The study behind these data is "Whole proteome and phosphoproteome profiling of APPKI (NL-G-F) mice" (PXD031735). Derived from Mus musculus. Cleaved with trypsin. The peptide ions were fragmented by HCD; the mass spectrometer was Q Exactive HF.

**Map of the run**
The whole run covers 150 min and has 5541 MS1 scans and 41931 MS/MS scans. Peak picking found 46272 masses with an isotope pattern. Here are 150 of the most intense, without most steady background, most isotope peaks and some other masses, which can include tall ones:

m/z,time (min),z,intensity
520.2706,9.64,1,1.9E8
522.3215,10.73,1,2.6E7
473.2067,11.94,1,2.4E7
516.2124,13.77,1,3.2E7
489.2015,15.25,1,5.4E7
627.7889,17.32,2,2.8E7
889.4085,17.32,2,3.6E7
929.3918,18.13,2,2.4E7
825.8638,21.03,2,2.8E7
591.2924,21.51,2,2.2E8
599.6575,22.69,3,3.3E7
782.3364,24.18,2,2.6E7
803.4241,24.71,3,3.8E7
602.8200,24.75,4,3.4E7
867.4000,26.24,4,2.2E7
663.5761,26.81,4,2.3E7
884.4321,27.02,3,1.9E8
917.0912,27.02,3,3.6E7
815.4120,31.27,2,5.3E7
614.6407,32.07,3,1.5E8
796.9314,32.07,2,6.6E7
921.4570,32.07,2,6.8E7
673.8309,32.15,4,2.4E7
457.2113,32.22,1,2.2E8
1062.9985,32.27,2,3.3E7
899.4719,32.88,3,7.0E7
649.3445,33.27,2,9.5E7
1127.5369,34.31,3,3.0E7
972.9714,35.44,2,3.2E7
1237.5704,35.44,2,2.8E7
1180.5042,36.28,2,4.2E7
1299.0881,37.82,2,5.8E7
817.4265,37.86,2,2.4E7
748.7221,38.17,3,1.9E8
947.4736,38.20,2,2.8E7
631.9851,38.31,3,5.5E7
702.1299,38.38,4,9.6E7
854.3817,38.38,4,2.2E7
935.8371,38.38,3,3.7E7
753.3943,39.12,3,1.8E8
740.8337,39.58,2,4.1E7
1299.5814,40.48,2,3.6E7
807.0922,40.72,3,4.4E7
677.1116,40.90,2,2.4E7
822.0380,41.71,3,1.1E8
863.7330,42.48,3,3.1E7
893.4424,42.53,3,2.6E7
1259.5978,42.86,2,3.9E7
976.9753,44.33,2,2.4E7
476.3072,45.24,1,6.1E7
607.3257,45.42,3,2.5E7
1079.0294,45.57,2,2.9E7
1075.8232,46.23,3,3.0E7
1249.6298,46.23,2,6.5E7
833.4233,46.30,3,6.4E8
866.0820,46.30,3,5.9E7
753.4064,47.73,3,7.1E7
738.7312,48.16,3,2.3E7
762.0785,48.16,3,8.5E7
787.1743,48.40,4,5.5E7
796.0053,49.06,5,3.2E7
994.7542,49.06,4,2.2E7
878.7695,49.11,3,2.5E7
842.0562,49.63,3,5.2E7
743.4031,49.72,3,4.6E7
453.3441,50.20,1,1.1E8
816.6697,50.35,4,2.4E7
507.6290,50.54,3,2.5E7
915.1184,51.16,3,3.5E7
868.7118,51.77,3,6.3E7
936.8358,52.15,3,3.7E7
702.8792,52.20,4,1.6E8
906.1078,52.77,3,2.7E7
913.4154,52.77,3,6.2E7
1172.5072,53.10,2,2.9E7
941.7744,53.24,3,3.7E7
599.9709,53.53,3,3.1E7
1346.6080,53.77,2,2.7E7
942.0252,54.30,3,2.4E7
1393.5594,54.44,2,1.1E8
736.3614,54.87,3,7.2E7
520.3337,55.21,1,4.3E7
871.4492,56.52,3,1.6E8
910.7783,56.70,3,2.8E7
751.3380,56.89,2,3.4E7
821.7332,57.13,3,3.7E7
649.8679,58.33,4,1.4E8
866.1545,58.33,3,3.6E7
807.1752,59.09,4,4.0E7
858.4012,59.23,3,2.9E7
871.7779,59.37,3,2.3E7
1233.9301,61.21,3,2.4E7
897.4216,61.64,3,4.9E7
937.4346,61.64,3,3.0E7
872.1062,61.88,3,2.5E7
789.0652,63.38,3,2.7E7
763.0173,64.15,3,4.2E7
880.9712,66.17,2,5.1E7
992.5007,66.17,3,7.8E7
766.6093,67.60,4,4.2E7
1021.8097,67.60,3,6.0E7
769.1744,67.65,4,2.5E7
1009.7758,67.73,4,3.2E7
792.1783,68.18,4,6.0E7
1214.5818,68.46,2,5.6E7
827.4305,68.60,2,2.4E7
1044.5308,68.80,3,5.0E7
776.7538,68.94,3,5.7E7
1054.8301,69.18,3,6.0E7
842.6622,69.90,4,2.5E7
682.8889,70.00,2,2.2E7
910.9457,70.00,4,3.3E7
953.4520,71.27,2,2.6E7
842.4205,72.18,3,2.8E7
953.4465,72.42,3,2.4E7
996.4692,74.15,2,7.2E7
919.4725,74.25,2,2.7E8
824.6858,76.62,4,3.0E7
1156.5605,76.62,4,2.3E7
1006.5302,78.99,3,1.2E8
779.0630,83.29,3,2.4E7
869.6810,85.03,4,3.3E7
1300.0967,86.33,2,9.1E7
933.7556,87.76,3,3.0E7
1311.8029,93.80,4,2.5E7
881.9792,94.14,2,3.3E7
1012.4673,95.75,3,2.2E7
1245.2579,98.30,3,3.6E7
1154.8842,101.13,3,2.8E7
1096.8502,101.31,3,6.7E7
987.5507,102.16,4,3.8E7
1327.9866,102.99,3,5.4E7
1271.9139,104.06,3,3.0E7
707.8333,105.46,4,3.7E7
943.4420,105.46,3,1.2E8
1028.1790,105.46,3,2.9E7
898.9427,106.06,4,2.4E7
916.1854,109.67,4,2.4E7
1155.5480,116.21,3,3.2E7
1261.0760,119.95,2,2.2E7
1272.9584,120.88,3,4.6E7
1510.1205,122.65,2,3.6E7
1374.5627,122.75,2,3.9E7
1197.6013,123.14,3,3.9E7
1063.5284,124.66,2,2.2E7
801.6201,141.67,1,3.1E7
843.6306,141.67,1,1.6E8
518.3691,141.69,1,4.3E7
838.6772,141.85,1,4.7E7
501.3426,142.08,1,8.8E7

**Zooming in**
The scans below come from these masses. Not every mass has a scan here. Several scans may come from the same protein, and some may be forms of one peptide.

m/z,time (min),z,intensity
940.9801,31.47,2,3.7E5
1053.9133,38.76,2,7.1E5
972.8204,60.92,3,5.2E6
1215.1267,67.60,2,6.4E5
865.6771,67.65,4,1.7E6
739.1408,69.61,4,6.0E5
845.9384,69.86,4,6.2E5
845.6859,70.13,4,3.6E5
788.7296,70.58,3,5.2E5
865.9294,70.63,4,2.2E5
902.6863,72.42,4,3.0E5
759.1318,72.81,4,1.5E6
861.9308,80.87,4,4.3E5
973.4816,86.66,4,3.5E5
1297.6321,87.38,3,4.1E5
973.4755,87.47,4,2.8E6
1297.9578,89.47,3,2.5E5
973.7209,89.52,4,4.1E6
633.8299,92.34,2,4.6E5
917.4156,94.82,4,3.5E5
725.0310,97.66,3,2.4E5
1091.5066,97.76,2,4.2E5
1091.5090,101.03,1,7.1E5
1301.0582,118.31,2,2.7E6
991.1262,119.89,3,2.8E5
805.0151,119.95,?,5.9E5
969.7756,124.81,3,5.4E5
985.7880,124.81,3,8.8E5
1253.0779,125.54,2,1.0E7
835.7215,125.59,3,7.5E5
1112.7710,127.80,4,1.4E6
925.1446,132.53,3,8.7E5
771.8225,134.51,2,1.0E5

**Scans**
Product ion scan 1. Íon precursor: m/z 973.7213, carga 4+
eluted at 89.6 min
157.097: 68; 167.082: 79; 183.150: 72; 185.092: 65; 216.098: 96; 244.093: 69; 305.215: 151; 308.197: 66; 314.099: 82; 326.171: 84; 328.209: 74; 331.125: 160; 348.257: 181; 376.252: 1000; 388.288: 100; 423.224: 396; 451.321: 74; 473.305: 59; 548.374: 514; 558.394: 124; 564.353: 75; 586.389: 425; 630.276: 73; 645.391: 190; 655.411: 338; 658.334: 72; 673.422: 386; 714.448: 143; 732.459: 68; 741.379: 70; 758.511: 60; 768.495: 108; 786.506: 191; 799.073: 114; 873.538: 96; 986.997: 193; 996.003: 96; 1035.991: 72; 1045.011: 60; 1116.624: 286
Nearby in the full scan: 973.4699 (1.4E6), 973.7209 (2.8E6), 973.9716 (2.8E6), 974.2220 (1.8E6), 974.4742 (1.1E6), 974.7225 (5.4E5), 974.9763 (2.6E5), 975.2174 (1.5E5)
Assigned peaks:
376.252  b1+
548.374  y2+
586.389  b3+
673.422  b4+
655.411  b4-H2O+
1116.624  b8+
786.506  b5+
348.257  a1+
331.125  SQD internal
305.215  whole tag
714.448  y4-H2O+
558.394  a3+
768.495  b5-H2O+
216.098  SQ internal
996.003  y16-H3PO4++
873.538  b6+
167.082  PS-H2O internal
564.353  y7-H3PO4++
451.321  y1+
1035.991  y16-H2O++
244.093  QD internal
157.097  PS-CO internal
732.459  y4+
308.197  PPL internal
185.092  PS internal
758.511  a5+
473.305  b2+
Assignment: [+304.2071]-APISLSQDPS[+79.9663]PPLNGSTTSC[+58.0055]GPDRRT[+79.9663]PSPK[+304.2071] selected as M+2
P(correct): 0.35
Other candidates: [+304.2071]-APISLSQDPS[+79.9663]PPLNGSTTSC[+58.0055]GPDRRTPS[+79.9663]PK[+304.2071] selected as M+2 (0.20); [+304.2071]-APISLSQDPSPPLN[+0.9840]GSTTSC[+58.0055]GPDRRT[+79.9663]PS[+79.9663]PK[+304.2071] selected as M+1 (0.10)
From: Microtubule-associated protein 1A (Map1a, Q9QYR6), if the peptide is right

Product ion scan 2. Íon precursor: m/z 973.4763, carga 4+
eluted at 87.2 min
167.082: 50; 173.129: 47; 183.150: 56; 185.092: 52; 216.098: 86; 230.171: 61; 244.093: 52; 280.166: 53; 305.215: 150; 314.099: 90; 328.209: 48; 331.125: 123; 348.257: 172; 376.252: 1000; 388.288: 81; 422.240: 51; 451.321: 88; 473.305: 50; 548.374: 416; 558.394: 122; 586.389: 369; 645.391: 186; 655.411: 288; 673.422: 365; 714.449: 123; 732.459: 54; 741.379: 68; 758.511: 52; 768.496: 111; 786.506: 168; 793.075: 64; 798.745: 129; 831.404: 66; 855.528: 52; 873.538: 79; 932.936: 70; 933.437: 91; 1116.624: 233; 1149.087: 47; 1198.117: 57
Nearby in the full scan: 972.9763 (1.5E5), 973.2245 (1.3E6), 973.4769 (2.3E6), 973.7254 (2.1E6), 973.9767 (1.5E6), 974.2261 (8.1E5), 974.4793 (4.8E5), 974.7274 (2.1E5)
Assigned peaks:
376.252  b1+
548.374  y2+
586.389  b3+
673.422  b4+
655.411  b4-H2O+
1116.624  b8+
348.257  a1+
786.506  b5+
305.215  whole tag
714.449  y4-H2O+
331.125  SQD internal
558.394  a3+
768.496  b5-H2O+
451.321  y1+
216.098  SQ internal
873.538  b6+
732.459  y4+
244.093  QD internal
185.092  PS internal
758.511  a5+
855.528  b6-H2O+
422.240  PPLN internal
167.082  PS-H2O internal
473.305  b2+
Assignment: [+304.2071]-APISLSQDPS[+79.9663]PPLNGSTTSC[+58.0055]GPDRRT[+79.9663]PSPK[+304.2071] selected as M+1
P(correct): 0.25
Other candidates: [+304.2071]-APISLSQDPS[+79.9663]PPLNGSTTSC[+58.0055]GPDRRTPS[+79.9663]PK[+304.2071] selected as M+1 (0.10); [+304.2071]-APISLSQDPS[+79.9663]PPLNGS[+79.9663]TTSC[+58.0055]GPDRRTPSPK[+304.2071] selected as M+1 (0.05); [+304.2071]-APISLSQDPSPPLNGSTTSC[+58.0055]GPDRRT[+79.9663]PS[+79.9663]PK[+304.2071] selected as M+1 (0.05)
From: Microtubule-associated protein 1A (Map1a, Q9QYR6), if the peptide is right

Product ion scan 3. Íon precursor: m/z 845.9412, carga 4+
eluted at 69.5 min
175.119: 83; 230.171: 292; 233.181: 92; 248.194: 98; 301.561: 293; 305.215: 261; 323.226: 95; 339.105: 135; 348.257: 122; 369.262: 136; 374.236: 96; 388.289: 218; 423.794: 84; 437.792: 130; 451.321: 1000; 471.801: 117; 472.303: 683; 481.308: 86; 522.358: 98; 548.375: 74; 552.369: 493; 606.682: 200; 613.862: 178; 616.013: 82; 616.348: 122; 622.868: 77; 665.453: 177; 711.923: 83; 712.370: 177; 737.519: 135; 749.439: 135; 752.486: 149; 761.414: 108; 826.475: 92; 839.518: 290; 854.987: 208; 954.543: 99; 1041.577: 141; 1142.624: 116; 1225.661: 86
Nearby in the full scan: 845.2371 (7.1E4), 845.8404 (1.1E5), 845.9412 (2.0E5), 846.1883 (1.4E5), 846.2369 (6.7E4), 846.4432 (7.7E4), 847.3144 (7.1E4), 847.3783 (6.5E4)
Assigned peaks:
451.321  y1+
472.303  b3-H3PO4++
552.369  y2+
839.518  y5+
305.215  whole tag
854.987  b12-H3PO4++
613.862  b6-H3PO4++
665.453  y3+
752.486  y4+
1041.577  b3+
369.262  b1++
737.519  b1+
749.439  b9-H3PO4++
437.792  b2++
1142.624  y8+
954.543  y6+
826.475  b11-H3PO4++
1225.661  y9-CH4SO+
Assignment: (+304.21)-K(+304.21)HS(+79.97)PGEITGPGGHFM(+15.99)TSDSSLTK(+304.21) selected as M+1
P(correct): 0.85
Other candidates: (+304.21)-K(+304.21)HSPGEIT(+79.97)GPGGHFM(+15.99)TSDSSLTK(+304.21) selected as M+1 (0.15)
From: Microtubule-associated protein 1A (Map1a, Q9QYR6)

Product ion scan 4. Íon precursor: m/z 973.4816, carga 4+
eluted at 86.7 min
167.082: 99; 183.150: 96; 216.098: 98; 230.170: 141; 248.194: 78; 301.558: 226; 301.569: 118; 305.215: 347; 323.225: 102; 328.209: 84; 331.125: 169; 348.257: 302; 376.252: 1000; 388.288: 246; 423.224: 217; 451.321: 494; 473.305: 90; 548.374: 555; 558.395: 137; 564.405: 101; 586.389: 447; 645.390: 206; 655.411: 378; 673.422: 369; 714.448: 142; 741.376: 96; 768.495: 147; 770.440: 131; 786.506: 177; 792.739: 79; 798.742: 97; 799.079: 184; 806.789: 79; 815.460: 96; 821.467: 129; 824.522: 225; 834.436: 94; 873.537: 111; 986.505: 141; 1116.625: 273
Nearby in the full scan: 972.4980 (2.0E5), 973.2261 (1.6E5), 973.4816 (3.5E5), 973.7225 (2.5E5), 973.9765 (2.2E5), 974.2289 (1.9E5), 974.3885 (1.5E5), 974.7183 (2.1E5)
Assigned peaks:
376.252  b1+
548.374  y2+
451.321  y1+
586.389  b3+
655.411  b4-H2O+
673.422  b4+
305.215  whole tag
348.257  a1+
1116.625  b8+
786.506  b5+
331.125  SQD internal
768.495  b5-H2O+
714.448  y4-H3PO4+
558.395  a3+
873.537  b6+
216.098  SQ internal
473.305  b2+
Assignment: [+304.2071]-APISLSQDPS[+79.9663]PPLNGSTTSC[+58.0055]GPDRRTPS[+79.9663]PK[+304.2071] selected as M+1
P(correct): 0.40
Other candidates: [+304.2071]-APISLSQDPSPPLNGSTTSC[+58.0055]GPDRRT[+79.9663]PS[+79.9663]PK[+304.2071] selected as M+1 (0.15); [+304.2071]-APISLSQDPSPPLNGS[+79.9663]TTSC[+58.0055]GPDRRTPS[+79.9663]PK[+304.2071] selected as M+1 (0.05); [+304.2071]-APISLSQDPSPPLNGSTTS[+79.9663]C[+58.0055]GPDRRTPS[+79.9663]PK[+304.2071] selected as M+1 (0.05)
From: Microtubule-associated protein 1A (Map1a, Q9QYR6), if the peptide is right

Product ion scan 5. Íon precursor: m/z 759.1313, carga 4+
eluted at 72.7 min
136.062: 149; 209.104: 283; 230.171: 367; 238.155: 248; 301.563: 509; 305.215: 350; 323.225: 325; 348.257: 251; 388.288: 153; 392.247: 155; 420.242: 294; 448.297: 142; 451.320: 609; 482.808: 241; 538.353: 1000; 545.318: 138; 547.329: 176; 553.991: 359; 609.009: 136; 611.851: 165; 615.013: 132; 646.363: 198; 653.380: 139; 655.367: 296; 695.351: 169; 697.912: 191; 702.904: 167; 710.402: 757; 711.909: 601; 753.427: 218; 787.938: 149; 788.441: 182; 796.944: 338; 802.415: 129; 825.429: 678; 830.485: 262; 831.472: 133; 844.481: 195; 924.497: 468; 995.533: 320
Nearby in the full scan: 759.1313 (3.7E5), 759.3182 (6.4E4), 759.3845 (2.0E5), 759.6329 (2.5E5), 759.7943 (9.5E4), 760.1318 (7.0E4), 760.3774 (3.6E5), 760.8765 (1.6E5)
Assigned peaks:
538.353  y2+
710.402  y4+
825.429  y5+
451.320  y1+
711.909  b8-H3PO4++
924.497  y6+
305.215  whole tag
995.533  y7+
655.367  b7-H3PO4++
209.104  HA internal
482.808  b4-H3PO4++
547.329  b5-H3PO4++
695.351  b7-H2O++
611.851  b6-H3PO4++
392.247  b1+
448.297  b3++
653.380  y3+
802.415  b9-H3PO4++
Assignment: (+304.21)-SAK(+304.21)S(+79.97)EESLT(+79.97)SLHAVDGDSK(+304.21)
P(correct): 0.45
Other candidates: (+304.21)-SAK(+304.21)S(+79.97)EESLTS(+79.97)LHAVDGDSK(+304.21) (0.30); (+304.21)-SAK(+304.21)S(+79.97)EES(+79.97)LTSLHAVDGDSK(+304.21) (0.20)
From: Rho GTPase-activating protein 32 (Arhgap32, Q811P8)

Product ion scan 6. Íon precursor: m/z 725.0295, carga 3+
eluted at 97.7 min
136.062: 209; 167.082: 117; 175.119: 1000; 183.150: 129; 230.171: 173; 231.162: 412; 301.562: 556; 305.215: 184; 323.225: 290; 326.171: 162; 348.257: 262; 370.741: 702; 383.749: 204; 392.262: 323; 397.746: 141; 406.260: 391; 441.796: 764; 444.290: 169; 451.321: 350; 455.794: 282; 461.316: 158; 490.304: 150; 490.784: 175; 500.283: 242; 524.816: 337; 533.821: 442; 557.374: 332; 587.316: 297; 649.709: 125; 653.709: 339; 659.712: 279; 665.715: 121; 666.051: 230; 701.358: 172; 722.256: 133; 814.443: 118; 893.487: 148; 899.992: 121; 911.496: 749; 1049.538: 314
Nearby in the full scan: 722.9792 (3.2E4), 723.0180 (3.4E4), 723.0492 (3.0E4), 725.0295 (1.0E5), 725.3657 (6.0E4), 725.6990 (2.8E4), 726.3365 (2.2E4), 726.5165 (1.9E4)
Assigned peaks:
175.119  y1+
911.496  y8+
370.741  b4-H3PO4++
231.162  b1++
406.260  b5-H3PO4++
557.374  b2-NH3+
587.316  y5+
455.794  b6-H3PO4++
500.283  y4+
305.215  whole tag
701.358  y6+
326.171  PLD internal
461.316  b1+
893.487  y8-H2O+
814.443  y7+
Assignment: (+304.21)-RIPS(+79.97)AVSS(+79.97)PLNSPLDR
P(correct): 0.80
Other candidates: (+304.21)-RIPS(+79.97)AVS(+79.97)SPLNSPLDR (0.15)
From: Nuclear pore complex protein Nup153 (Nup153, E9Q3G8)

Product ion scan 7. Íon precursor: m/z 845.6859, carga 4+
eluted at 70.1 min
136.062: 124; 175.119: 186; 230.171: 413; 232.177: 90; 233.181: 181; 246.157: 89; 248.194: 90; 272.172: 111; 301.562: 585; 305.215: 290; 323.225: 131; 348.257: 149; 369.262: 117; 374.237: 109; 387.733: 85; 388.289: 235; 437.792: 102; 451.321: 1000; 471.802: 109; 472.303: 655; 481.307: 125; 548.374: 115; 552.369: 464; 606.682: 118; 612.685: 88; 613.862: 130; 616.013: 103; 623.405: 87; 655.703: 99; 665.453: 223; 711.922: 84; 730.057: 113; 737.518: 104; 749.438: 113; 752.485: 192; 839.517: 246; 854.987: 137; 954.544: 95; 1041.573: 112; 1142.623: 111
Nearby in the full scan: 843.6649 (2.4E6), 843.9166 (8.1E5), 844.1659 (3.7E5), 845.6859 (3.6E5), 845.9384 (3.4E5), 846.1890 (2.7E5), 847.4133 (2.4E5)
Assigned peaks:
451.321  y1+
472.303  b3-H3PO4++
552.369  y2+
305.215  whole tag
839.517  y5+
665.453  y3+
752.485  y4+
854.987  b12-H3PO4++
613.862  b6-H3PO4++
369.262  b1++
749.438  b9-H3PO4++
1041.573  b3+
1142.623  y8+
737.518  b1+
437.792  b2++
954.544  y6+
Assignment: (+304.21)-K(+304.21)HS(+79.97)PGEITGPGGHFM(+15.99)TSDSSLTK(+304.21)
P(correct): 0.98
From: Microtubule-associated protein 1A (Map1a, Q9QYR6)

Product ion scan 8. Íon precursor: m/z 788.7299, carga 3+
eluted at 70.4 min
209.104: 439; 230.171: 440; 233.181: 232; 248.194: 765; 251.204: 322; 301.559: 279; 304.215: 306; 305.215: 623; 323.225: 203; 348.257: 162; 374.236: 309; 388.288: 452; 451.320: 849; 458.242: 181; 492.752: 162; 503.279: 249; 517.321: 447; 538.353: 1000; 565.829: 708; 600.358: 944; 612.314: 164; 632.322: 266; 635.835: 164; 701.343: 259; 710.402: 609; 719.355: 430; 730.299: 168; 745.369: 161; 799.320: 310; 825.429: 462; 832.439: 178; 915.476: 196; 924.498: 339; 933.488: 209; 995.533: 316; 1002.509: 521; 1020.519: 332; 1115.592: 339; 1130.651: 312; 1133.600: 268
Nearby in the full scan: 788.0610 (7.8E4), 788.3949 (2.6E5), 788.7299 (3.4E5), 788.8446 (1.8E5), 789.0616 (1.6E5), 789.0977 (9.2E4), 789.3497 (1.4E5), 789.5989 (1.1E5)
Assigned peaks:
538.353  y2+
451.320  y1+
305.215  whole tag
710.402  y4+
825.429  y5+
209.104  HA internal
719.355  b4-H3PO4+
924.498  y6+
1020.519  b7-H3PO4+
995.533  y7+
799.320  b4-H2O+
1133.600  b8-H3PO4+
632.322  b3-H3PO4+
503.279  b2-H3PO4+
933.488  b6-H3PO4+
832.439  b5-H3PO4+
730.299  b3+
635.835  b9-H3PO4++
Assignment: (+304.21)-S(+79.97)EESLTSLHAVDGDSK(+304.21) selected as M+1
P(correct): 0.99
From: Rho GTPase-activating protein 32 (Arhgap32, Q811P8)

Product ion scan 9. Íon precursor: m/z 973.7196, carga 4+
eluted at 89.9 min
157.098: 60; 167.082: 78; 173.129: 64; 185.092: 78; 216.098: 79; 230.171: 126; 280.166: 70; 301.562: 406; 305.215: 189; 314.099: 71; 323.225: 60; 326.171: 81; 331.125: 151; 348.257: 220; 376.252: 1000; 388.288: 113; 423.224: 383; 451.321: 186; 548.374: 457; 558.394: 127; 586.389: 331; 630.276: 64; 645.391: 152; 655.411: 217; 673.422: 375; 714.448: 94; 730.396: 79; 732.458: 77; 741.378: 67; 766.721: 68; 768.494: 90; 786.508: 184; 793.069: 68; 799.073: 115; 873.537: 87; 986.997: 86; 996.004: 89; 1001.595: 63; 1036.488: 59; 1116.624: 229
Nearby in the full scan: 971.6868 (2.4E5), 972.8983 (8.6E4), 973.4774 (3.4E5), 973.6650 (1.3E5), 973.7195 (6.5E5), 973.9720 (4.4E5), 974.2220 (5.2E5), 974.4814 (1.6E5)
Assigned peaks:
376.252  b1+
548.374  y2+
673.422  b4+
586.389  b3+
1116.624  b8+
348.257  a1+
655.411  b4-H2O+
305.215  whole tag
451.321  y1+
786.508  b5+
331.125  SQD internal
558.394  a3+
714.448  y4-H2O+
768.494  b5-H2O+
996.004  y16-H3PO4++
873.537  b6+
216.098  SQ internal
185.092  PS internal
167.082  PS-H2O internal
732.458  y4+
1001.595  b7+
157.098  PS-CO internal
Assignment: [+304.2071]-APISLSQDPS[+79.9663]PPLNGSTTSC[+58.0055]GPDRRT[+79.9663]PSPK[+304.2071] selected as M+2
P(correct): 0.40
Other candidates: [+304.2071]-APISLSQDPS[+79.9663]PPLNGS[+79.9663]TTSC[+58.0055]GPDRRTPSPK[+304.2071] selected as M+2 (0.10); [+304.2071]-APISLSQDPS[+79.9663]PPLNGSTTSC[+58.0055]GPDRRTPS[+79.9663]PK[+304.2071] selected as M+2 (0.10); [+304.2071]-APISLSQDPS[+79.9663]PPLNGSTTS[+79.9663]C[+58.0055]GPDRRTPSPK[+304.2071] selected as M+2 (0.05)
From: Microtubule-associated protein 1A (Map1a, Q9QYR6), if the peptide is right

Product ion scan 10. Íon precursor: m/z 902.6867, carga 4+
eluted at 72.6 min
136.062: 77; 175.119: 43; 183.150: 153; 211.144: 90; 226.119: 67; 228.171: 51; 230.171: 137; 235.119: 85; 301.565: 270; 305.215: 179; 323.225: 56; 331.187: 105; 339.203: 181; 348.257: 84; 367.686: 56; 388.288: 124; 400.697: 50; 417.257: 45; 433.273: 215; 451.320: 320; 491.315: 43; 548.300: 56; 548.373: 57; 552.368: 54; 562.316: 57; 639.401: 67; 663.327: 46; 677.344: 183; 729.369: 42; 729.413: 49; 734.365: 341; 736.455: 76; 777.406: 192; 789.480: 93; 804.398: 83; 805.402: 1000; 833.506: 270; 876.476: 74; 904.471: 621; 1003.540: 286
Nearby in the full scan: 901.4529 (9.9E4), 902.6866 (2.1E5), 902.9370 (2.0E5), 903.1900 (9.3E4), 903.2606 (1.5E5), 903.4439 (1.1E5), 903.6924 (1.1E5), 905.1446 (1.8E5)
Assigned peaks:
451.320  y1+
1003.540  b6+
677.344  b3+
305.215  whole tag
562.316  b2+
491.315  y2-NH3+
Assignment: (+304.21)-EQDVVQGWRETS(+79.97)PT(+79.97)RGEPVPAWEGK(+304.21) selected as M+1
P(correct): 0.30
Other candidates: (+304.21)-EQDVVQGWRET(+79.97)S(+79.97)PTRGEPVPAWEGK(+304.21) selected as M+1 (0.25)
From: Microtubule-associated protein 1A (Map1a, Q9QYR6), if the peptide is right

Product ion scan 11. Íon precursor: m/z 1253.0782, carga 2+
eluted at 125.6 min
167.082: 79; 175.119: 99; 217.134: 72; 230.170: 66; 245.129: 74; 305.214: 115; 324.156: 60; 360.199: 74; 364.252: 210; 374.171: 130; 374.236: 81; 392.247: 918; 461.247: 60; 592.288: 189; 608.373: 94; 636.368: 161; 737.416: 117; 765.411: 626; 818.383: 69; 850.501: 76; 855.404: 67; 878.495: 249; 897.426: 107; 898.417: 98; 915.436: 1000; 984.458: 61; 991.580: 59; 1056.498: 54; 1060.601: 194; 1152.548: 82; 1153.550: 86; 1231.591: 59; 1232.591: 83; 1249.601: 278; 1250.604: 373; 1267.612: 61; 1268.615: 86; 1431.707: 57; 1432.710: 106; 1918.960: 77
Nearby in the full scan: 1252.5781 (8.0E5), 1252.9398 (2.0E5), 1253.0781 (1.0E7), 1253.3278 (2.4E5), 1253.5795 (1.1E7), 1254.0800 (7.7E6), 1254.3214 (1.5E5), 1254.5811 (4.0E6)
Assigned peaks:
915.436  y8+
392.247  b1+
765.411  b4+
1250.604  y12-H3PO4+ iso1
1249.601  y12-H3PO4+
878.495  b5+
364.252  a1+
1060.601  b7-H3PO4+
592.288  y5+
636.368  b3+
374.171  PFE internal
737.416  a4+
305.214  whole tag
897.426  y8-H2O+
175.119  y1+
898.417  y8-NH3+
608.373  a3+
1153.550  y11-H3PO4+ iso1
1152.548  y11-H3PO4+
850.501  a5+
245.129  PF internal
360.199  y3+
217.134  PF-CO internal
818.383  y7+
984.458  y9-H3PO4+
324.156  PPE internal
461.247  y4+
991.580  b6+
Assignment: (+304.21)-SPFEIIS(+79.97)PPAS(+79.97)PPEMTGQR
P(correct): 0.99
From: Microtubule-associated protein 1A (Map1a, Q9QYR6)

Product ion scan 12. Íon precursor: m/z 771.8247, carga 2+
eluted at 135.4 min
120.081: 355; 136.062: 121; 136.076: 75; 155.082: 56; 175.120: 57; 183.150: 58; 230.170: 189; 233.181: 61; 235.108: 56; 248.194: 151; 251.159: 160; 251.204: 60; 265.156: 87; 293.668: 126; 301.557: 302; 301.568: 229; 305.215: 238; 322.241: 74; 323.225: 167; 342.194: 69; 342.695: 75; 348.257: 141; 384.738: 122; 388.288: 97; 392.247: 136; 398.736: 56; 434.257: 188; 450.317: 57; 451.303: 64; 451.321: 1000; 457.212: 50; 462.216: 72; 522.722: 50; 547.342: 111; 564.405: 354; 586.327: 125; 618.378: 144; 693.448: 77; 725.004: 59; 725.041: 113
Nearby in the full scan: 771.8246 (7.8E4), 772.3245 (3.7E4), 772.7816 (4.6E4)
Assigned peaks: no ion series assigned
Assignment: unidentified

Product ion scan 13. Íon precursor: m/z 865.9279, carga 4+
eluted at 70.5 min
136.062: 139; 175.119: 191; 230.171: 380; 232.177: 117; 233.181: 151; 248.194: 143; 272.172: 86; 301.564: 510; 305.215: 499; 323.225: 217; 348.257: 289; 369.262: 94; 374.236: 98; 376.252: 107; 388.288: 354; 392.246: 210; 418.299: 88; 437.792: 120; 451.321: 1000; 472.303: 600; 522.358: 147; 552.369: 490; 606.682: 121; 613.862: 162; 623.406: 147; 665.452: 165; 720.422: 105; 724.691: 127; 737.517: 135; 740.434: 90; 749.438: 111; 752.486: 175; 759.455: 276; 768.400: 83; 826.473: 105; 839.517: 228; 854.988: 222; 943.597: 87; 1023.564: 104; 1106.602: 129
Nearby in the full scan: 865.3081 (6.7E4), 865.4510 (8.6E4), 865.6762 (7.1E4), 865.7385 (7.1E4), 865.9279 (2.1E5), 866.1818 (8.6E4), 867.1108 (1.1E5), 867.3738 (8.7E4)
Assigned peaks:
451.321  y1+
472.303  b3-H3PO4++
305.215  whole tag
552.369  y2+
839.517  y5+
854.988  b12-H3PO4++
752.486  y4+
665.452  y3+
613.862  b6-H3PO4++
737.517  b1+
437.792  b2++
749.438  b9-H3PO4++
826.473  b11-H3PO4++
1023.564  b3-H2O+
369.262  b1++
943.597  b3-H3PO4+
Assignment: (+304.21)-K(+304.21)HS(+79.97)PGEITGPGGHFM(+15.99)TS(+79.97)DSSLTK(+304.21) selected as M+1
P(correct): 0.75
Other candidates: (+304.21)-K(+304.21)HS(+79.97)PGEITGPGGHFM(+15.99)T(+79.97)SDSSLTK(+304.21) selected as M+1 (0.20)
From: Microtubule-associated protein 1A (Map1a, Q9QYR6)

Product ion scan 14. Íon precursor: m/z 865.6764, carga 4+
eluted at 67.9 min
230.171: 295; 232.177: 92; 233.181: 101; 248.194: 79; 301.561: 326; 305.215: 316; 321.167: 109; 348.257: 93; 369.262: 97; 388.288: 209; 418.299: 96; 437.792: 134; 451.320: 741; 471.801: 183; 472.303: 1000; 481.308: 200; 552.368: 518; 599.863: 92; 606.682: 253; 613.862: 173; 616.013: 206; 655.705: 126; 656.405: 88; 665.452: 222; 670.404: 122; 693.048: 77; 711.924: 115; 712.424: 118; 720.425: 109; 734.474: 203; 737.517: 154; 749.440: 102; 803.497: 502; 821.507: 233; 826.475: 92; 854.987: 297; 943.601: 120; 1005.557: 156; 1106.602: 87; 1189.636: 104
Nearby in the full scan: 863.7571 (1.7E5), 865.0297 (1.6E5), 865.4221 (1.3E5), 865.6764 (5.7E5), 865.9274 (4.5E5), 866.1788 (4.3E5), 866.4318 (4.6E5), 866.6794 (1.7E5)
Against scan 7, the neutral mass is about 79.96 Da heavier. Recurring here: that scan's b1+, b1++, b2++, y1+, y2+ and y3+.
Assigned peaks:
472.303  b3-H3PO4++
451.320  y1+
552.368  y2+
305.215  whole tag
854.987  b12-H3PO4++
821.507  y5-H3PO4+
665.452  y3+
734.474  y4-H3PO4+
613.862  b6-H3PO4++
737.517  b1+
437.792  b2++
670.404  b7-H3PO4++
943.601  b3-H3PO4+
749.440  b9-H3PO4++
369.262  b1++
826.475  b11-H3PO4++
Assignment: (+304.21)-K(+304.21)HS(+79.97)PGEITGPGGHFM(+15.99)TSDSS(+79.97)LTK(+304.21)
P(correct): 0.90
Other candidates: (+304.21)-K(+304.21)HS(+79.97)PGEITGPGGHFM(+15.99)TSDS(+79.97)SLTK(+304.21) (0.10)
From: Microtubule-associated protein 1A (Map1a, Q9QYR6)

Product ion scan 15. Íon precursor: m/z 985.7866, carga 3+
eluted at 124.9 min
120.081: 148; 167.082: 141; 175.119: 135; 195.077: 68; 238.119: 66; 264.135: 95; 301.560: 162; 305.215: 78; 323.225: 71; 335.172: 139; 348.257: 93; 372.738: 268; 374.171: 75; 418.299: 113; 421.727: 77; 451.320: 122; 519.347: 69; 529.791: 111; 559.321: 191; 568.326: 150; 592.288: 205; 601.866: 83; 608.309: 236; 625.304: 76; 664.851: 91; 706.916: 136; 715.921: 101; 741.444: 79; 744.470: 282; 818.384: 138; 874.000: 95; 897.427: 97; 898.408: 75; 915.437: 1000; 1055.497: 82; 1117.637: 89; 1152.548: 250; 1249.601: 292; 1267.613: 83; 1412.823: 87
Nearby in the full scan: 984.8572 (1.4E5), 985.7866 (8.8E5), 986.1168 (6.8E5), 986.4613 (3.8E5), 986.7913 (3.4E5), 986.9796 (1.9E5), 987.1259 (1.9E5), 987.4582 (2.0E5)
Compared with scan 11, this peptide measures about 450.20 Da heavier. Recurring here: that scan's y1+, y5+, y7+ and y8+.
Assigned peaks:
915.437  y8+
1249.601  y12-H3PO4+
744.470  b4-H3PO4+
372.738  b4-H3PO4++
1152.548  y11-H3PO4+
608.309  b7++
592.288  y5+
559.321  b7-H3PO4++
120.081  immonium F
818.384  y7+
175.119  y1+
418.299  b1+
897.427  y8-H2O+
664.851  b8++
1117.637  b7-H3PO4+
1055.497  y10-H3PO4+
305.215  whole tag
421.727  b4++
625.304  y12-H3PO4++
898.408  y8-NH3+
374.171  PFE internal
519.347  b2+
Assignment: (+304.21)-LTRS(+79.97)PFEIIS(+79.97)PPAS(+79.97)PPEMTGQR
P(correct): 0.98
From: Microtubule-associated protein 1A (Map1a, Q9QYR6)

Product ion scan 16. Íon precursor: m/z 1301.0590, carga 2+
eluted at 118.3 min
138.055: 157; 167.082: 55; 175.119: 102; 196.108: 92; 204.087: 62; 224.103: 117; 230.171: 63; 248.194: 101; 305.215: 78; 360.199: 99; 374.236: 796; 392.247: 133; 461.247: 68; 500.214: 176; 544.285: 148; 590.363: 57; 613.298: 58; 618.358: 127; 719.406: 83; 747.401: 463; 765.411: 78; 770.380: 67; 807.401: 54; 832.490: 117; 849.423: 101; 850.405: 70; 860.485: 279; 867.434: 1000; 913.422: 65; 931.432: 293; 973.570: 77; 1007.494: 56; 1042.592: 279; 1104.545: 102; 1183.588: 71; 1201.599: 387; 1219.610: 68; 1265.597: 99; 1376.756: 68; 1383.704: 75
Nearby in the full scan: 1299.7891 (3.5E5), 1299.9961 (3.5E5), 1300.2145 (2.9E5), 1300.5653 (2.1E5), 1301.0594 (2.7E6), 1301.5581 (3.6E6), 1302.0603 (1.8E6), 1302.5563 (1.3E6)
Relative to scan 11, the neutral mass is about 95.96 Da heavier. Recurring here: scan 11's y1+, y3+ and y4+.
Assigned peaks:
867.434  y8-CH4SO+
747.401  b4-H3PO4+
931.432  y8+
860.485  b5-H3PO4+
544.285  y5-CH4SO+
618.358  b3-H3PO4+
175.119  y1+
360.199  y3+
1265.597  y12-H3PO4+
305.215  whole tag
973.570  b6-H3PO4+
461.247  y4+
770.380  y7-CH4SO+
913.422  y8-H2O+
Assignment: (+304.21)-S(+79.97)PFEIIS(+79.97)PPAS(+79.97)PPEM(+15.99)TGQR
P(correct): 0.80
From: Microtubule-associated protein 1A (Map1a, Q9QYR6), if the peptide is right

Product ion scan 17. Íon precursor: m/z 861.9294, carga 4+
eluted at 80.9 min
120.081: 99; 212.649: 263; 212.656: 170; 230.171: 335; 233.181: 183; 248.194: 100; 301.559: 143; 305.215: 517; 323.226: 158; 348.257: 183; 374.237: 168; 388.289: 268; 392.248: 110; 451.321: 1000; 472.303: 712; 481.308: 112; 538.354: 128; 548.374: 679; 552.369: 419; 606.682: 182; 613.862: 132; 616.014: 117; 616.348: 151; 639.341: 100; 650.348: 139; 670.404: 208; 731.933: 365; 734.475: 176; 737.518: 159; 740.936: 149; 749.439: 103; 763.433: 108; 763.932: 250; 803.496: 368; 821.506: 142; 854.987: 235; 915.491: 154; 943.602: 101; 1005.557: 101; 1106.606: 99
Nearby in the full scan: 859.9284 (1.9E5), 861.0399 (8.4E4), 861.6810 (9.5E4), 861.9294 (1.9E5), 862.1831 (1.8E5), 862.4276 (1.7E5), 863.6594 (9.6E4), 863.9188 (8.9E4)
Assigned peaks:
451.321  y1+
472.303  b3-H3PO4++
305.215  whole tag
552.369  y2+
854.987  b12-H3PO4++
670.404  b7-H3PO4++
734.475  y4-H3PO4+
737.518  b1+
821.506  y5-H3PO4+
613.862  b6-H3PO4++
749.439  b9-H3PO4++
943.602  b3-H3PO4+
120.081  immonium F
Assignment: (+304.21)-K(+304.21)HS(+79.97)PGEITGPGGHFMTSDSS(+79.97)LTK(+304.21) selected as M+1
P(correct): 0.60
Other candidates: (+304.21)-K(+304.21)HS(+79.97)PGEITGPGGHFMTSDS(+79.97)SLTK(+304.21) selected as M+1 (0.10)
From: Microtubule-associated protein 1A (Map1a, Q9QYR6), if the peptide is right

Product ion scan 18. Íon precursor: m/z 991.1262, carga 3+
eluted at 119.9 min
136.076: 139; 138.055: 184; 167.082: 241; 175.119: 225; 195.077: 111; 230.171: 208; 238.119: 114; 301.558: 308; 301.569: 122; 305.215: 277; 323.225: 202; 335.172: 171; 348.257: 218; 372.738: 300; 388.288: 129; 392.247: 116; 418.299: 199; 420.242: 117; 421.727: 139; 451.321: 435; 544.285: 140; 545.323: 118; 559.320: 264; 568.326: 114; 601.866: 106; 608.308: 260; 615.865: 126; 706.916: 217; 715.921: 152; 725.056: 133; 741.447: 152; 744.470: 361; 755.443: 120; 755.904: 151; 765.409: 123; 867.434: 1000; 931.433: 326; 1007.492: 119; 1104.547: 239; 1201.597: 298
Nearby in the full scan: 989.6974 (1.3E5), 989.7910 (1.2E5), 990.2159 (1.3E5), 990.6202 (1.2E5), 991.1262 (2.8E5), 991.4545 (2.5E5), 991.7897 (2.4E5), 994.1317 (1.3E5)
Relative to scan 15, this peptide measures about 16.02 Da heavier. The peaks in common include that scan's b1+, b4++, b7++ and y1+.
Assigned peaks:
867.434  y8-CH4SO+
744.470  b4-H3PO4+
931.433  y8+
372.738  b4-H3PO4++
305.215  whole tag
559.320  b7-H3PO4++
608.308  b7++
175.119  y1+
418.299  b1+
755.904  b10-H3PO4++
544.285  y5-CH4SO+
421.727  b4++
615.865  b8-H3PO4++
Assignment: (+304.21)-LTRS(+79.97)PFEIIS(+79.97)PPAS(+79.97)PPEM(+15.99)TGQR
P(correct): 0.85
From: Microtubule-associated protein 1A (Map1a, Q9QYR6)

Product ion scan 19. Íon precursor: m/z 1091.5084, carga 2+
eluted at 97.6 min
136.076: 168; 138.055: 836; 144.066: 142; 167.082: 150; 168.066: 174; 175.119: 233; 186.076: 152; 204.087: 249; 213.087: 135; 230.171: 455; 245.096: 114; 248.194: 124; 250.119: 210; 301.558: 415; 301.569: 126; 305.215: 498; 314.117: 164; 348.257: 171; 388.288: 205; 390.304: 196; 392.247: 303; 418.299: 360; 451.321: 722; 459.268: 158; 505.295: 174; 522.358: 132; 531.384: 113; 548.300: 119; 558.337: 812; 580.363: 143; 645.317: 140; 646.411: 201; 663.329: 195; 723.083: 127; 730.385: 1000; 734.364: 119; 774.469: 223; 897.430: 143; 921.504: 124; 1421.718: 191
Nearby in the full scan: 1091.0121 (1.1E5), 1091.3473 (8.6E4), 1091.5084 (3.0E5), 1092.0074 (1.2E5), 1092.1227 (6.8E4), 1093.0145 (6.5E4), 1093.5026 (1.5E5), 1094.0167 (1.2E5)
Assigned peaks:
730.385  y7+
558.337  y5+
305.215  whole tag
392.247  b1+
175.119  y1+
663.329  b4-H3PO4+
459.268  y4+
734.364  b5-H3PO4+
548.300  b3-H3PO4+
Assignment: (+304.21)-SSS(+79.97)DALSASFNGDVLGNR selected as M+1
P(correct): 0.50
Other candidates: (+304.21)-SSSDALS(+79.97)ASFN(+0.98)GDVLGNR (0.15); (+304.21)-SS(+79.97)SDALSASFNGDVLGNR selected as M+1 (0.15)
From: Rho GTPase-activating protein 32 (Arhgap32, Q811P8), if the peptide is right

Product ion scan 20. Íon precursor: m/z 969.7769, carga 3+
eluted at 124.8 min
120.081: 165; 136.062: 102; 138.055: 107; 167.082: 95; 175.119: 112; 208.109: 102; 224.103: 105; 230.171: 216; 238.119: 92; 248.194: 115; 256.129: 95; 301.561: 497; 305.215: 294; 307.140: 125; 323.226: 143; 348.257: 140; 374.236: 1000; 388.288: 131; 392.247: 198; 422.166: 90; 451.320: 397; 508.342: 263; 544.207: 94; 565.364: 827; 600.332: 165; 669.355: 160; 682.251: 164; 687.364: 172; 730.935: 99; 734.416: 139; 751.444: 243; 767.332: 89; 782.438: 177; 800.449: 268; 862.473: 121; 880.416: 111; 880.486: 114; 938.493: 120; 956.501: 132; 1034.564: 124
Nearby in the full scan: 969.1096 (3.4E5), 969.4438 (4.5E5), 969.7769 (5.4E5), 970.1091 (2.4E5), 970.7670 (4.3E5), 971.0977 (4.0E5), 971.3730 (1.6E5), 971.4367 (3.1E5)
Assigned peaks:
565.364  y3+
451.320  y1+
305.215  whole tag
800.449  b5-H3PO4+
508.342  y2+
751.444  y4+
687.364  b4-H3PO4+
600.332  b3-H3PO4+
734.416  y4-NH3+
862.473  y5-H2O+
880.486  y5+
880.416  b5-H2O+
767.332  b4-H2O+
Assignment: (+304.21)-S(+79.97)PESLSS(+79.97)PAM(+15.99)EDLAMEWGGK(+304.21) selected as M+1
P(correct): 0.70
Other candidates: (+304.21)-S(+79.97)PESLS(+79.97)SPAM(+15.99)EDLAMEWGGK(+304.21) selected as M+1 (0.20)
From: Microtubule-associated protein 1A (Map1a, Q9QYR6)

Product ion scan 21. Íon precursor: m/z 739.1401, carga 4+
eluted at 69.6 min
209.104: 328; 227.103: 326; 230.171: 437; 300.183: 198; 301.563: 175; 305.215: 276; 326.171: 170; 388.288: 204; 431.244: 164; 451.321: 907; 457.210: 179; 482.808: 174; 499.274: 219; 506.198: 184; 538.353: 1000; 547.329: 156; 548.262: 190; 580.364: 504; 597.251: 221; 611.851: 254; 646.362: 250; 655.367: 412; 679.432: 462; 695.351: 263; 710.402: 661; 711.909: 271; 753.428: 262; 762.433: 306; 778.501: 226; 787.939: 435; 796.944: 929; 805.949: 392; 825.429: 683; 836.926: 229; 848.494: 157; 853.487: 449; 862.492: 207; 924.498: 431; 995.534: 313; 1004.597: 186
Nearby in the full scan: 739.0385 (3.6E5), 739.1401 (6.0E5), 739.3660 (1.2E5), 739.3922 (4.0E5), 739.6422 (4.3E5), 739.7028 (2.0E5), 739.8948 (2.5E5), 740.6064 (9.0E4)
Assigned peaks:
538.353  y2+
451.321  y1+
825.429  y5+
710.402  y4+
924.498  y6+
655.367  b7-H3PO4++
805.949  b10-H3PO4++
209.104  HA internal
995.534  y7+
762.433  b9-H3PO4++
305.215  whole tag
711.909  b8-H3PO4++
695.351  b7-H2O++
611.851  b6-H3PO4++
862.492  b11-H3PO4++
482.808  b4-H3PO4++
547.329  b5-H3PO4++
Assignment: (+304.21)-S(+79.97)AK(+304.21)SEESLTSLHAVDGDSK(+304.21)
P(correct): 0.50
Other candidates: (+304.21)-SAK(+304.21)S(+79.97)EESLTSLHAVDGDSK(+304.21) (0.45)
From: Rho GTPase-activating protein 32 (Arhgap32, Q811P8)

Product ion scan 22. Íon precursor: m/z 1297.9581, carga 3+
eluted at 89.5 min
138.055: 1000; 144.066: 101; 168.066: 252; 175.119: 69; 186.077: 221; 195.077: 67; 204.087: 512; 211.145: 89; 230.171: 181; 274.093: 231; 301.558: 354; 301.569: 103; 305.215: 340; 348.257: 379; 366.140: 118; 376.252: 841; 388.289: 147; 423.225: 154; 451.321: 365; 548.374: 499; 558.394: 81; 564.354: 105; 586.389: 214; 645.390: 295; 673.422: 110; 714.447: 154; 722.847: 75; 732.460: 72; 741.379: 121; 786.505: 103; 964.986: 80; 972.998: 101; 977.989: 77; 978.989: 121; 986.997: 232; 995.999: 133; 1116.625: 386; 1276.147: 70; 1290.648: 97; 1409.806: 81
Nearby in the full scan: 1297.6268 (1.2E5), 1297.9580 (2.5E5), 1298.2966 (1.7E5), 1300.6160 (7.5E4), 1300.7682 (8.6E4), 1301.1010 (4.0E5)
Assigned peaks:
376.252  b1+
548.374  y2+
1116.625  b8+
348.257  a1+
451.321  y1+
305.215  whole tag
586.389  b3+
714.447  y4-H2O+
423.225  PPLN[+0.9840] internal
995.999  y16-H3PO4++
673.422  b4+
564.354  y7-H2O++
786.505  b5+
558.394  a3+
732.460  y4+
Assignment: [+304.2071]-APISLSQDPS[+79.9663]PPLN[+0.9840]GS[+79.9663]TTSC[+58.0055]GPDRRTPSPK[+304.2071] selected as M+1
P(correct): 0.40
Other candidates: [+304.2071]-APISLSQDPS[+79.9663]PPLNGSTTSC[+58.0055]GPDRRT[+79.9663]PSPK[+304.2071] selected as M+2 (0.30); [+304.2071]-APISLSQDPS[+79.9663]PPLNGSTTSC[+58.0055]GPDRRTPS[+79.9663]PK[+304.2071] selected as M+2 (0.10)
From: Microtubule-associated protein 1A (Map1a, Q9QYR6)

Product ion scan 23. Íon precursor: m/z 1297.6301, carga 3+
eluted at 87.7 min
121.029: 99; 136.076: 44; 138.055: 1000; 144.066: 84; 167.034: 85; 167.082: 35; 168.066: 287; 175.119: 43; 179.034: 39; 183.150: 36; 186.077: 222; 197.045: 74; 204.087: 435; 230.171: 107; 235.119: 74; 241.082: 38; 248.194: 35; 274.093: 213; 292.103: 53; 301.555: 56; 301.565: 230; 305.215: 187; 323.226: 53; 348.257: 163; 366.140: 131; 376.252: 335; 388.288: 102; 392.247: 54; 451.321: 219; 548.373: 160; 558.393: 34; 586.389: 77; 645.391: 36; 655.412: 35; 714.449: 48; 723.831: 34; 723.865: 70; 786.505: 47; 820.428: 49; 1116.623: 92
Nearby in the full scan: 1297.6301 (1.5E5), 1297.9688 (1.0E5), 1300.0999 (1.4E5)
Assigned peaks:
376.252  b1+
451.321  y1+
305.215  whole tag
348.257  a1+
548.373  y2+
1116.623  b8+
586.389  b3+
714.449  y4-H3PO4+
786.505  b5+
655.412  b4-H2O+
558.393  a3+
Assignment: [+304.2071]-APISLSQDPS[+79.9663]PPLNGSTTSC[+58.0055]GPDRRTPS[+79.9663]PK[+304.2071] selected as M+1
P(correct): 0.20
Other candidates: [+304.2071]-APISLSQDPSPPLNGSTTSC[+58.0055]GPDRRT[+79.9663]PS[+79.9663]PK[+304.2071] selected as M+1 (0.10); [+304.2071]-APISLSQDPS[+79.9663]PPLNGSTTSC[+58.0055]GPDRRT[+79.9663]PSPK[+304.2071] selected as M+1 (0.05)
From: Microtubule-associated protein 1A (Map1a, Q9QYR6), if the peptide is right

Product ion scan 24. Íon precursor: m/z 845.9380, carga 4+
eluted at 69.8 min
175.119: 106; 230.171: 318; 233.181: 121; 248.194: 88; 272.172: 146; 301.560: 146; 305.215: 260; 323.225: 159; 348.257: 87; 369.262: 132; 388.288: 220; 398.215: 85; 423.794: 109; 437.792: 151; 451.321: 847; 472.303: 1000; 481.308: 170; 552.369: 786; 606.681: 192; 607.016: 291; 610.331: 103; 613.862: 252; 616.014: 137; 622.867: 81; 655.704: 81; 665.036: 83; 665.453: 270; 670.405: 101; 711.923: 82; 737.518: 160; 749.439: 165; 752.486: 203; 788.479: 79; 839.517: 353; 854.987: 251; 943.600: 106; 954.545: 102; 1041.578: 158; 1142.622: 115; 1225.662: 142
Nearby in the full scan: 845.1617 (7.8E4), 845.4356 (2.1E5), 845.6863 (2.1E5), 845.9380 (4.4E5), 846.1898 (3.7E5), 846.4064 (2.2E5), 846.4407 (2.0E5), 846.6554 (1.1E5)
Assigned peaks:
472.303  b3-H3PO4++
451.321  y1+
552.369  y2+
839.517  y5+
665.453  y3+
305.215  whole tag
613.862  b6-H3PO4++
854.987  b12-H3PO4++
752.486  y4+
749.439  b9-H3PO4++
737.518  b1+
1041.578  b3+
437.792  b2++
1225.662  y9-CH4SO+
369.262  b1++
1142.622  y8+
943.600  b3-H3PO4+
954.545  y6+
670.405  b7-H3PO4++
Assignment: (+304.21)-K(+304.21)HS(+79.97)PGEITGPGGHFM(+15.99)TSDSSLTK(+304.21) selected as M+1
P(correct): 0.98
From: Microtubule-associated protein 1A (Map1a, Q9QYR6)

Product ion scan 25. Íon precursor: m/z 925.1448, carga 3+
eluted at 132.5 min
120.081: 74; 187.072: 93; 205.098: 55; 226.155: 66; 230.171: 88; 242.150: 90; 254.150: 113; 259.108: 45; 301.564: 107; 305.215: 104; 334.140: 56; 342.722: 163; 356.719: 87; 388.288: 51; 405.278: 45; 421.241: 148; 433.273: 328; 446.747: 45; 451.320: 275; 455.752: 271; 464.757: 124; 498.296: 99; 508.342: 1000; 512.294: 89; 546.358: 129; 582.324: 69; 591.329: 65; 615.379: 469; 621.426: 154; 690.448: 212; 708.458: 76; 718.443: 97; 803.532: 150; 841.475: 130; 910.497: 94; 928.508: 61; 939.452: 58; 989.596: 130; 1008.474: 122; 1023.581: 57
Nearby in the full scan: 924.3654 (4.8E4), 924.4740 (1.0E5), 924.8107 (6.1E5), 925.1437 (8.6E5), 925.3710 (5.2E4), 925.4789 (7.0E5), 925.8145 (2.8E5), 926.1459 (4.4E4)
Assigned peaks:
508.342  y2+
615.379  b3-H3PO4+
433.273  b1+
451.320  y1+
690.448  y4-H3PO4+
621.426  y3+
803.532  y5-H3PO4+
841.475  b5-H3PO4+
989.596  y7-H3PO4+
546.358  b2+
1008.474  b6-H2O+
305.215  whole tag
187.072  GE internal
242.150  LQ internal
120.081  immonium F
928.508  b6-H3PO4+
939.452  b5+
334.140  FGE internal
205.098  FG internal
405.278  a1+
Assignment: (+304.21)-QLS(+79.97)PESLGTLQFGELS(+79.97)LGK(+304.21) selected as M+1
P(correct): 0.99
From: Microtubule-associated protein 1A (Map1a, Q9QYR6)

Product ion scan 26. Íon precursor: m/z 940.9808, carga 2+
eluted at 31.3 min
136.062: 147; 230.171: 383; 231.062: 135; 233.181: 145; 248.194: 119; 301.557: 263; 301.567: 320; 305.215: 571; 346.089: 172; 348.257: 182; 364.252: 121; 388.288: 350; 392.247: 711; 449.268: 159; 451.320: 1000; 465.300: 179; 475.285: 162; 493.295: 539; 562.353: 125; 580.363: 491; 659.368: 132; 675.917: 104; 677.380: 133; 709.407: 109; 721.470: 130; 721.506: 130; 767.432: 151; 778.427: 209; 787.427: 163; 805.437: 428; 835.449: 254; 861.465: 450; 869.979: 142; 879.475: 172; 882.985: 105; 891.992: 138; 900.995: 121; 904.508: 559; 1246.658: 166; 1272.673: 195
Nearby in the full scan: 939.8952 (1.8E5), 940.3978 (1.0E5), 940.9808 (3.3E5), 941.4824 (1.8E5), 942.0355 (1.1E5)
Assigned peaks:
451.320  y1+
392.247  b1+
305.215  whole tag
904.508  b6+
493.295  b2+
580.363  y2+
805.437  b5+
778.427  y4-H3PO4+
465.300  a2+
879.475  y5-H3PO4+
787.427  b5-H2O+
475.285  b2-H2O+
891.992  prec-H3PO4++
677.380  b4+
659.368  b4-H2O+
562.353  a3+
364.252  a1+
709.407  y3+
Assignment: (+304.21)-STPSQVTS(+79.97)EEK(+304.21)
P(correct): 0.95
From: Microtubule-associated protein 1A (Map1a, Q9QYR6)

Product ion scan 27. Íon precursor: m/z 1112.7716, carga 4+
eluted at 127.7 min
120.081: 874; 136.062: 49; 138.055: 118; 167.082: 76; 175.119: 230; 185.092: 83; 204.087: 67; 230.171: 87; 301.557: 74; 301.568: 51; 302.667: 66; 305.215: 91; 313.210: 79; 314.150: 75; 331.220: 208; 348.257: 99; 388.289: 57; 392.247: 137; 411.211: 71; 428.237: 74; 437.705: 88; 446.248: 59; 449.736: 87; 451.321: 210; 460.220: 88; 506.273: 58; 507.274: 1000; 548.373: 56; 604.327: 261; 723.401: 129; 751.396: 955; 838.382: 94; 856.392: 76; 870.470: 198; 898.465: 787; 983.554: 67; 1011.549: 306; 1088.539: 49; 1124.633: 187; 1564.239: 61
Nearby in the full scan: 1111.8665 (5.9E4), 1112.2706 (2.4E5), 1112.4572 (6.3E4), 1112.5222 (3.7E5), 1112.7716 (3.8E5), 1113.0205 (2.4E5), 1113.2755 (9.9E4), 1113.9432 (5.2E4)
Assigned peaks: no ion series assigned
Assignment: no peptide assigned

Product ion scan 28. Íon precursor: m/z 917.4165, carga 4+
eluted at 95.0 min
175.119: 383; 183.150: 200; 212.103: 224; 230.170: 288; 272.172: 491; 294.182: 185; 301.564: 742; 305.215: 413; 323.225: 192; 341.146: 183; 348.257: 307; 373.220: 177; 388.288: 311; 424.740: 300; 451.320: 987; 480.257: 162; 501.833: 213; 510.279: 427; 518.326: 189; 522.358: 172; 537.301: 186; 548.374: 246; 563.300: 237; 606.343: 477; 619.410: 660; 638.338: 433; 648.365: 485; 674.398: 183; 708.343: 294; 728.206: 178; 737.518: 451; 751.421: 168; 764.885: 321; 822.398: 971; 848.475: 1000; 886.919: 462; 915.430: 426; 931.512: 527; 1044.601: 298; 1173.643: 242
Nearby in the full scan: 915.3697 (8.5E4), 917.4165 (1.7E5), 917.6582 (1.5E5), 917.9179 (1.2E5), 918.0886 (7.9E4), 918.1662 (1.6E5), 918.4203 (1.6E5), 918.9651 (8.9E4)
Assigned peaks:
848.475  y7+
822.398  b11-H3PO4++
931.512  y8-H3PO4+
272.172  y2+
886.919  b12-H3PO4++
638.338  y5+
510.279  y4+
915.430  b13-H3PO4++
305.215  whole tag
175.119  y1+
764.885  b10-H3PO4++
424.740  y7++
1044.601  y9-H3PO4+
708.343  b9-H3PO4++
1173.643  y10-H3PO4+
212.103  PN internal
537.301  b2-H3PO4+
341.146  PNE internal
373.220  y3+
751.421  y6+
480.257  LQHT internal
Assignment: (+304.21)-YS(+79.97)EERESTFLDEGPNEQEIT(+79.97)PLQHTPR
P(correct): 0.85
Other candidates: (+304.21)-YSEERES(+79.97)TFLDEGPNEQEIT(+79.97)PLQHTPR (0.10)
From: Microtubule-associated protein 1A (Map1a, Q9QYR6)

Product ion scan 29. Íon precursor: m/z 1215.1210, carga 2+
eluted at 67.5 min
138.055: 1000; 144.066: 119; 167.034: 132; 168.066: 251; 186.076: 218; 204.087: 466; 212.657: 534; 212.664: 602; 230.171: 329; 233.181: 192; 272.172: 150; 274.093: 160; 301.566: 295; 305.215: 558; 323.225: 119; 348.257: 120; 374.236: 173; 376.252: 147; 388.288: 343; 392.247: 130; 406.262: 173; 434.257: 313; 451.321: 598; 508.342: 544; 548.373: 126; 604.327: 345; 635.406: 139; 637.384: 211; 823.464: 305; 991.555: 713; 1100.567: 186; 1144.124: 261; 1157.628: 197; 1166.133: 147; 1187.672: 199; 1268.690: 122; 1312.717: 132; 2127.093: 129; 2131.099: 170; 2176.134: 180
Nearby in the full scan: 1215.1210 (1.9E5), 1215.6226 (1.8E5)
Assigned peaks:
991.555  y6+
451.321  y1+
305.215  whole tag
508.342  y2+
604.327  b3-H3PO4+
434.257  b1+
823.464  y4+
637.384  y3+
1187.672  y8+
406.262  a1+
1166.133  prec-H3PO4++
Assignment: (+304.21)-ETS(+79.97)PTRGEPVPAWEGK(+304.21)
P(correct): 0.70
Other candidates: (+304.21)-ET(+79.97)SPTRGEPVPAWEGK(+304.21) (0.15); (+304.21)-ETSPT(+79.97)RGEPVPAWEGK(+304.21) (0.10)
From: Microtubule-associated protein 1A (Map1a, Q9QYR6)

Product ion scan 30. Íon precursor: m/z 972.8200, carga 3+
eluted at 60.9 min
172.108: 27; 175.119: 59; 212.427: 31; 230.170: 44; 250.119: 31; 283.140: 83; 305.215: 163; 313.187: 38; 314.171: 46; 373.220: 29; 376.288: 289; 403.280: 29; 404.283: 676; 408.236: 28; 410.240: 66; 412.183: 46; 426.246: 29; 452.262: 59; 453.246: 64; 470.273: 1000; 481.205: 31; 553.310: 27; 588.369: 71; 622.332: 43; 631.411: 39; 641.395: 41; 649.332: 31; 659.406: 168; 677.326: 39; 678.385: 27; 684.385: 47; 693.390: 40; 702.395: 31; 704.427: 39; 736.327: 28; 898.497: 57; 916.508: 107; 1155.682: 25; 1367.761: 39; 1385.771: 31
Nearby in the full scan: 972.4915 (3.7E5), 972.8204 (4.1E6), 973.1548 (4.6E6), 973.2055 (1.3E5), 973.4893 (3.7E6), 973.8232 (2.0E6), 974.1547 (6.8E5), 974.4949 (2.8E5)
Assigned peaks:
470.273  y4+
404.283  b1+
376.288  a1+
659.406  b4+
305.215  whole tag
283.140  PGQ internal
588.369  b3+
453.246  y4-NH3+
452.262  y4-H2O+
175.119  y1+
412.183  PGQE internal
641.395  b4-H2O+
693.390  y10-H3PO4++
631.411  a4+
1385.771  y10-H3PO4+
373.220  y3+
553.310  y5-H3PO4+
Assignment: (+304.21)-VPSAPGQES(+79.97)PVPDTK(+304.21)ST(+79.97)PPTR
P(correct): 0.80
Other candidates: (+304.21)-VPSAPGQES(+79.97)PVPDTK(+304.21)S(+79.97)TPPTR (0.05)
From: Microtubule-associated protein 1A (Map1a, Q9QYR6)

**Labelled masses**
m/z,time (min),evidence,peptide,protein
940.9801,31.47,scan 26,(+304.21)-STPSQVTS(+79.97)EEK(+304.21),Map1a
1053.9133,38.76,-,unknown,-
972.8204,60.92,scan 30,(+304.21)-VPSAPGQES(+79.97)PVPDTK(+304.21)ST(+79.97)PPTR (site uncertain),Map1a
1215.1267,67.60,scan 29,(+304.21)-ETS(+79.97)PTRGEPVPAWEGK(+304.21) (site uncertain),Map1a
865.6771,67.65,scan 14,(+304.21)-K(+304.21)HS(+79.97)PGEITGPGGHFM(+15.99)TSDSS(+79.97)LTK(+304.21) (site uncertain),Map1a
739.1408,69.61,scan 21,(+304.21)-S(+79.97)AK(+304.21)SEESLTSLHAVDGDSK(+304.21) (site uncertain),Arhgap32
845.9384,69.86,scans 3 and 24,(+304.21)-K(+304.21)HS(+79.97)PGEITGPGGHFM(+15.99)TSDSSLTK(+304.21) selected as M+1,Map1a
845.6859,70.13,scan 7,(+304.21)-K(+304.21)HS(+79.97)PGEITGPGGHFM(+15.99)TSDSSLTK(+304.21),Map1a
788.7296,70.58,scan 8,(+304.21)-S(+79.97)EESLTSLHAVDGDSK(+304.21) selected as M+1,Arhgap32
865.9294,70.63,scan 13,(+304.21)-K(+304.21)HS(+79.97)PGEITGPGGHFM(+15.99)TS(+79.97)DSSLTK(+304.21) selected as M+1 (site uncertain),Map1a
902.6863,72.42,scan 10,(+304.21)-EQDVVQGWRETS(+79.97)PT(+79.97)RGEPVPAWEGK(+304.21) selected as M+1 (only a guess),"Map1a, if the peptide is right"
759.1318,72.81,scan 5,(+304.21)-SAK(+304.21)S(+79.97)EESLT(+79.97)SLHAVDGDSK(+304.21) (site uncertain),Arhgap32
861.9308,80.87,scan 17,(+304.21)-K(+304.21)HS(+79.97)PGEITGPGGHFMTSDSS(+79.97)LTK(+304.21) selected as M+1 (uncertain),"Map1a, if the peptide is right"
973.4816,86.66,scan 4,[+304.2071]-APISLSQDPS[+79.9663]PPLNGSTTSC[+58.0055]GPDRRTPS[+79.9663]PK[+304.2071] selected as M+1 (only a guess),"Map1a, if the peptide is right"
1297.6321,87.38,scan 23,[+304.2071]-APISLSQDPS[+79.9663]PPLNGSTTSC[+58.0055]GPDRRTPS[+79.9663]PK[+304.2071] selected as M+1 (only a guess),"Map1a, if the peptide is right"
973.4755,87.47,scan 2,[+304.2071]-APISLSQDPS[+79.9663]PPLNGSTTSC[+58.0055]GPDRRT[+79.9663]PSPK[+304.2071] selected as M+1 (only a guess),"Map1a, if the peptide is right"
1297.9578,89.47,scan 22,[+304.2071]-APISLSQDPS[+79.9663]PPLN[+0.9840]GS[+79.9663]TTSC[+58.0055]GPDRRTPSPK[+304.2071] selected as M+1 (modification uncertain),Map1a
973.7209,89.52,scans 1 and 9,[+304.2071]-APISLSQDPS[+79.9663]PPLNGSTTSC[+58.0055]GPDRRT[+79.9663]PSPK[+304.2071] selected as M+2 (only a guess),"Map1a, if the peptide is right"
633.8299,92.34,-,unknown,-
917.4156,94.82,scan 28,(+304.21)-YS(+79.97)EERESTFLDEGPNEQEIT(+79.97)PLQHTPR (site uncertain),Map1a
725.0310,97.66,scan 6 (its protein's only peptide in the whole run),(+304.21)-RIPS(+79.97)AVSS(+79.97)PLNSPLDR (site uncertain),Nup153 (rests on one peptide)
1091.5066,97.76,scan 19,(+304.21)-SSS(+79.97)DALSASFNGDVLGNR selected as M+1 (only a guess),"Arhgap32, if the peptide is right"
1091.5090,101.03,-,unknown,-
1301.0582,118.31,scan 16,(+304.21)-S(+79.97)PFEIIS(+79.97)PPAS(+79.97)PPEM(+15.99)TGQR (uncertain),"Map1a, if the peptide is right"
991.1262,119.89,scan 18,(+304.21)-LTRS(+79.97)PFEIIS(+79.97)PPAS(+79.97)PPEM(+15.99)TGQR,Map1a
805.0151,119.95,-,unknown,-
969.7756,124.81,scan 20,(+304.21)-S(+79.97)PESLSS(+79.97)PAM(+15.99)EDLAMEWGGK(+304.21) selected as M+1 (site uncertain),Map1a
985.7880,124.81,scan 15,(+304.21)-LTRS(+79.97)PFEIIS(+79.97)PPAS(+79.97)PPEMTGQR,Map1a
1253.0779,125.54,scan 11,(+304.21)-SPFEIIS(+79.97)PPAS(+79.97)PPEMTGQR,Map1a
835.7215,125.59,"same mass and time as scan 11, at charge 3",(+304.21)-SPFEIIS(+79.97)PPAS(+79.97)PPEMTGQR,Map1a
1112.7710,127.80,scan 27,unknown,-
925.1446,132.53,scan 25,(+304.21)-QLS(+79.97)PESLGTLQFGELS(+79.97)LGK(+304.21) selected as M+1,Map1a
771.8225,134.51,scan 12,unknown,-

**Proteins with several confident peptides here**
- Scans 3, 7, 11, 13, 14, 15, 18, 20, 22, 24, 25, 26, 28, 29 and 30: 10 peptides of Microtubule-associated protein 1A (Map1a, Q9QYR6). These scans cover residues 1203-1221, 1287-1329, 1632-1647, 1693-1719, 1759-1801, 2039-2068 and 2623-2633 of its 2776 residues. Scans 1, 2, 4, 9, 10, 16, 17 and 23 may belong here too.
- Scans 5, 8 and 21: 2 peptides of Rho GTPase-activating protein 32 (Arhgap32, Q811P8). These scans cover residues 703-721 of its 2089 residues. Scan 19 may belong here too.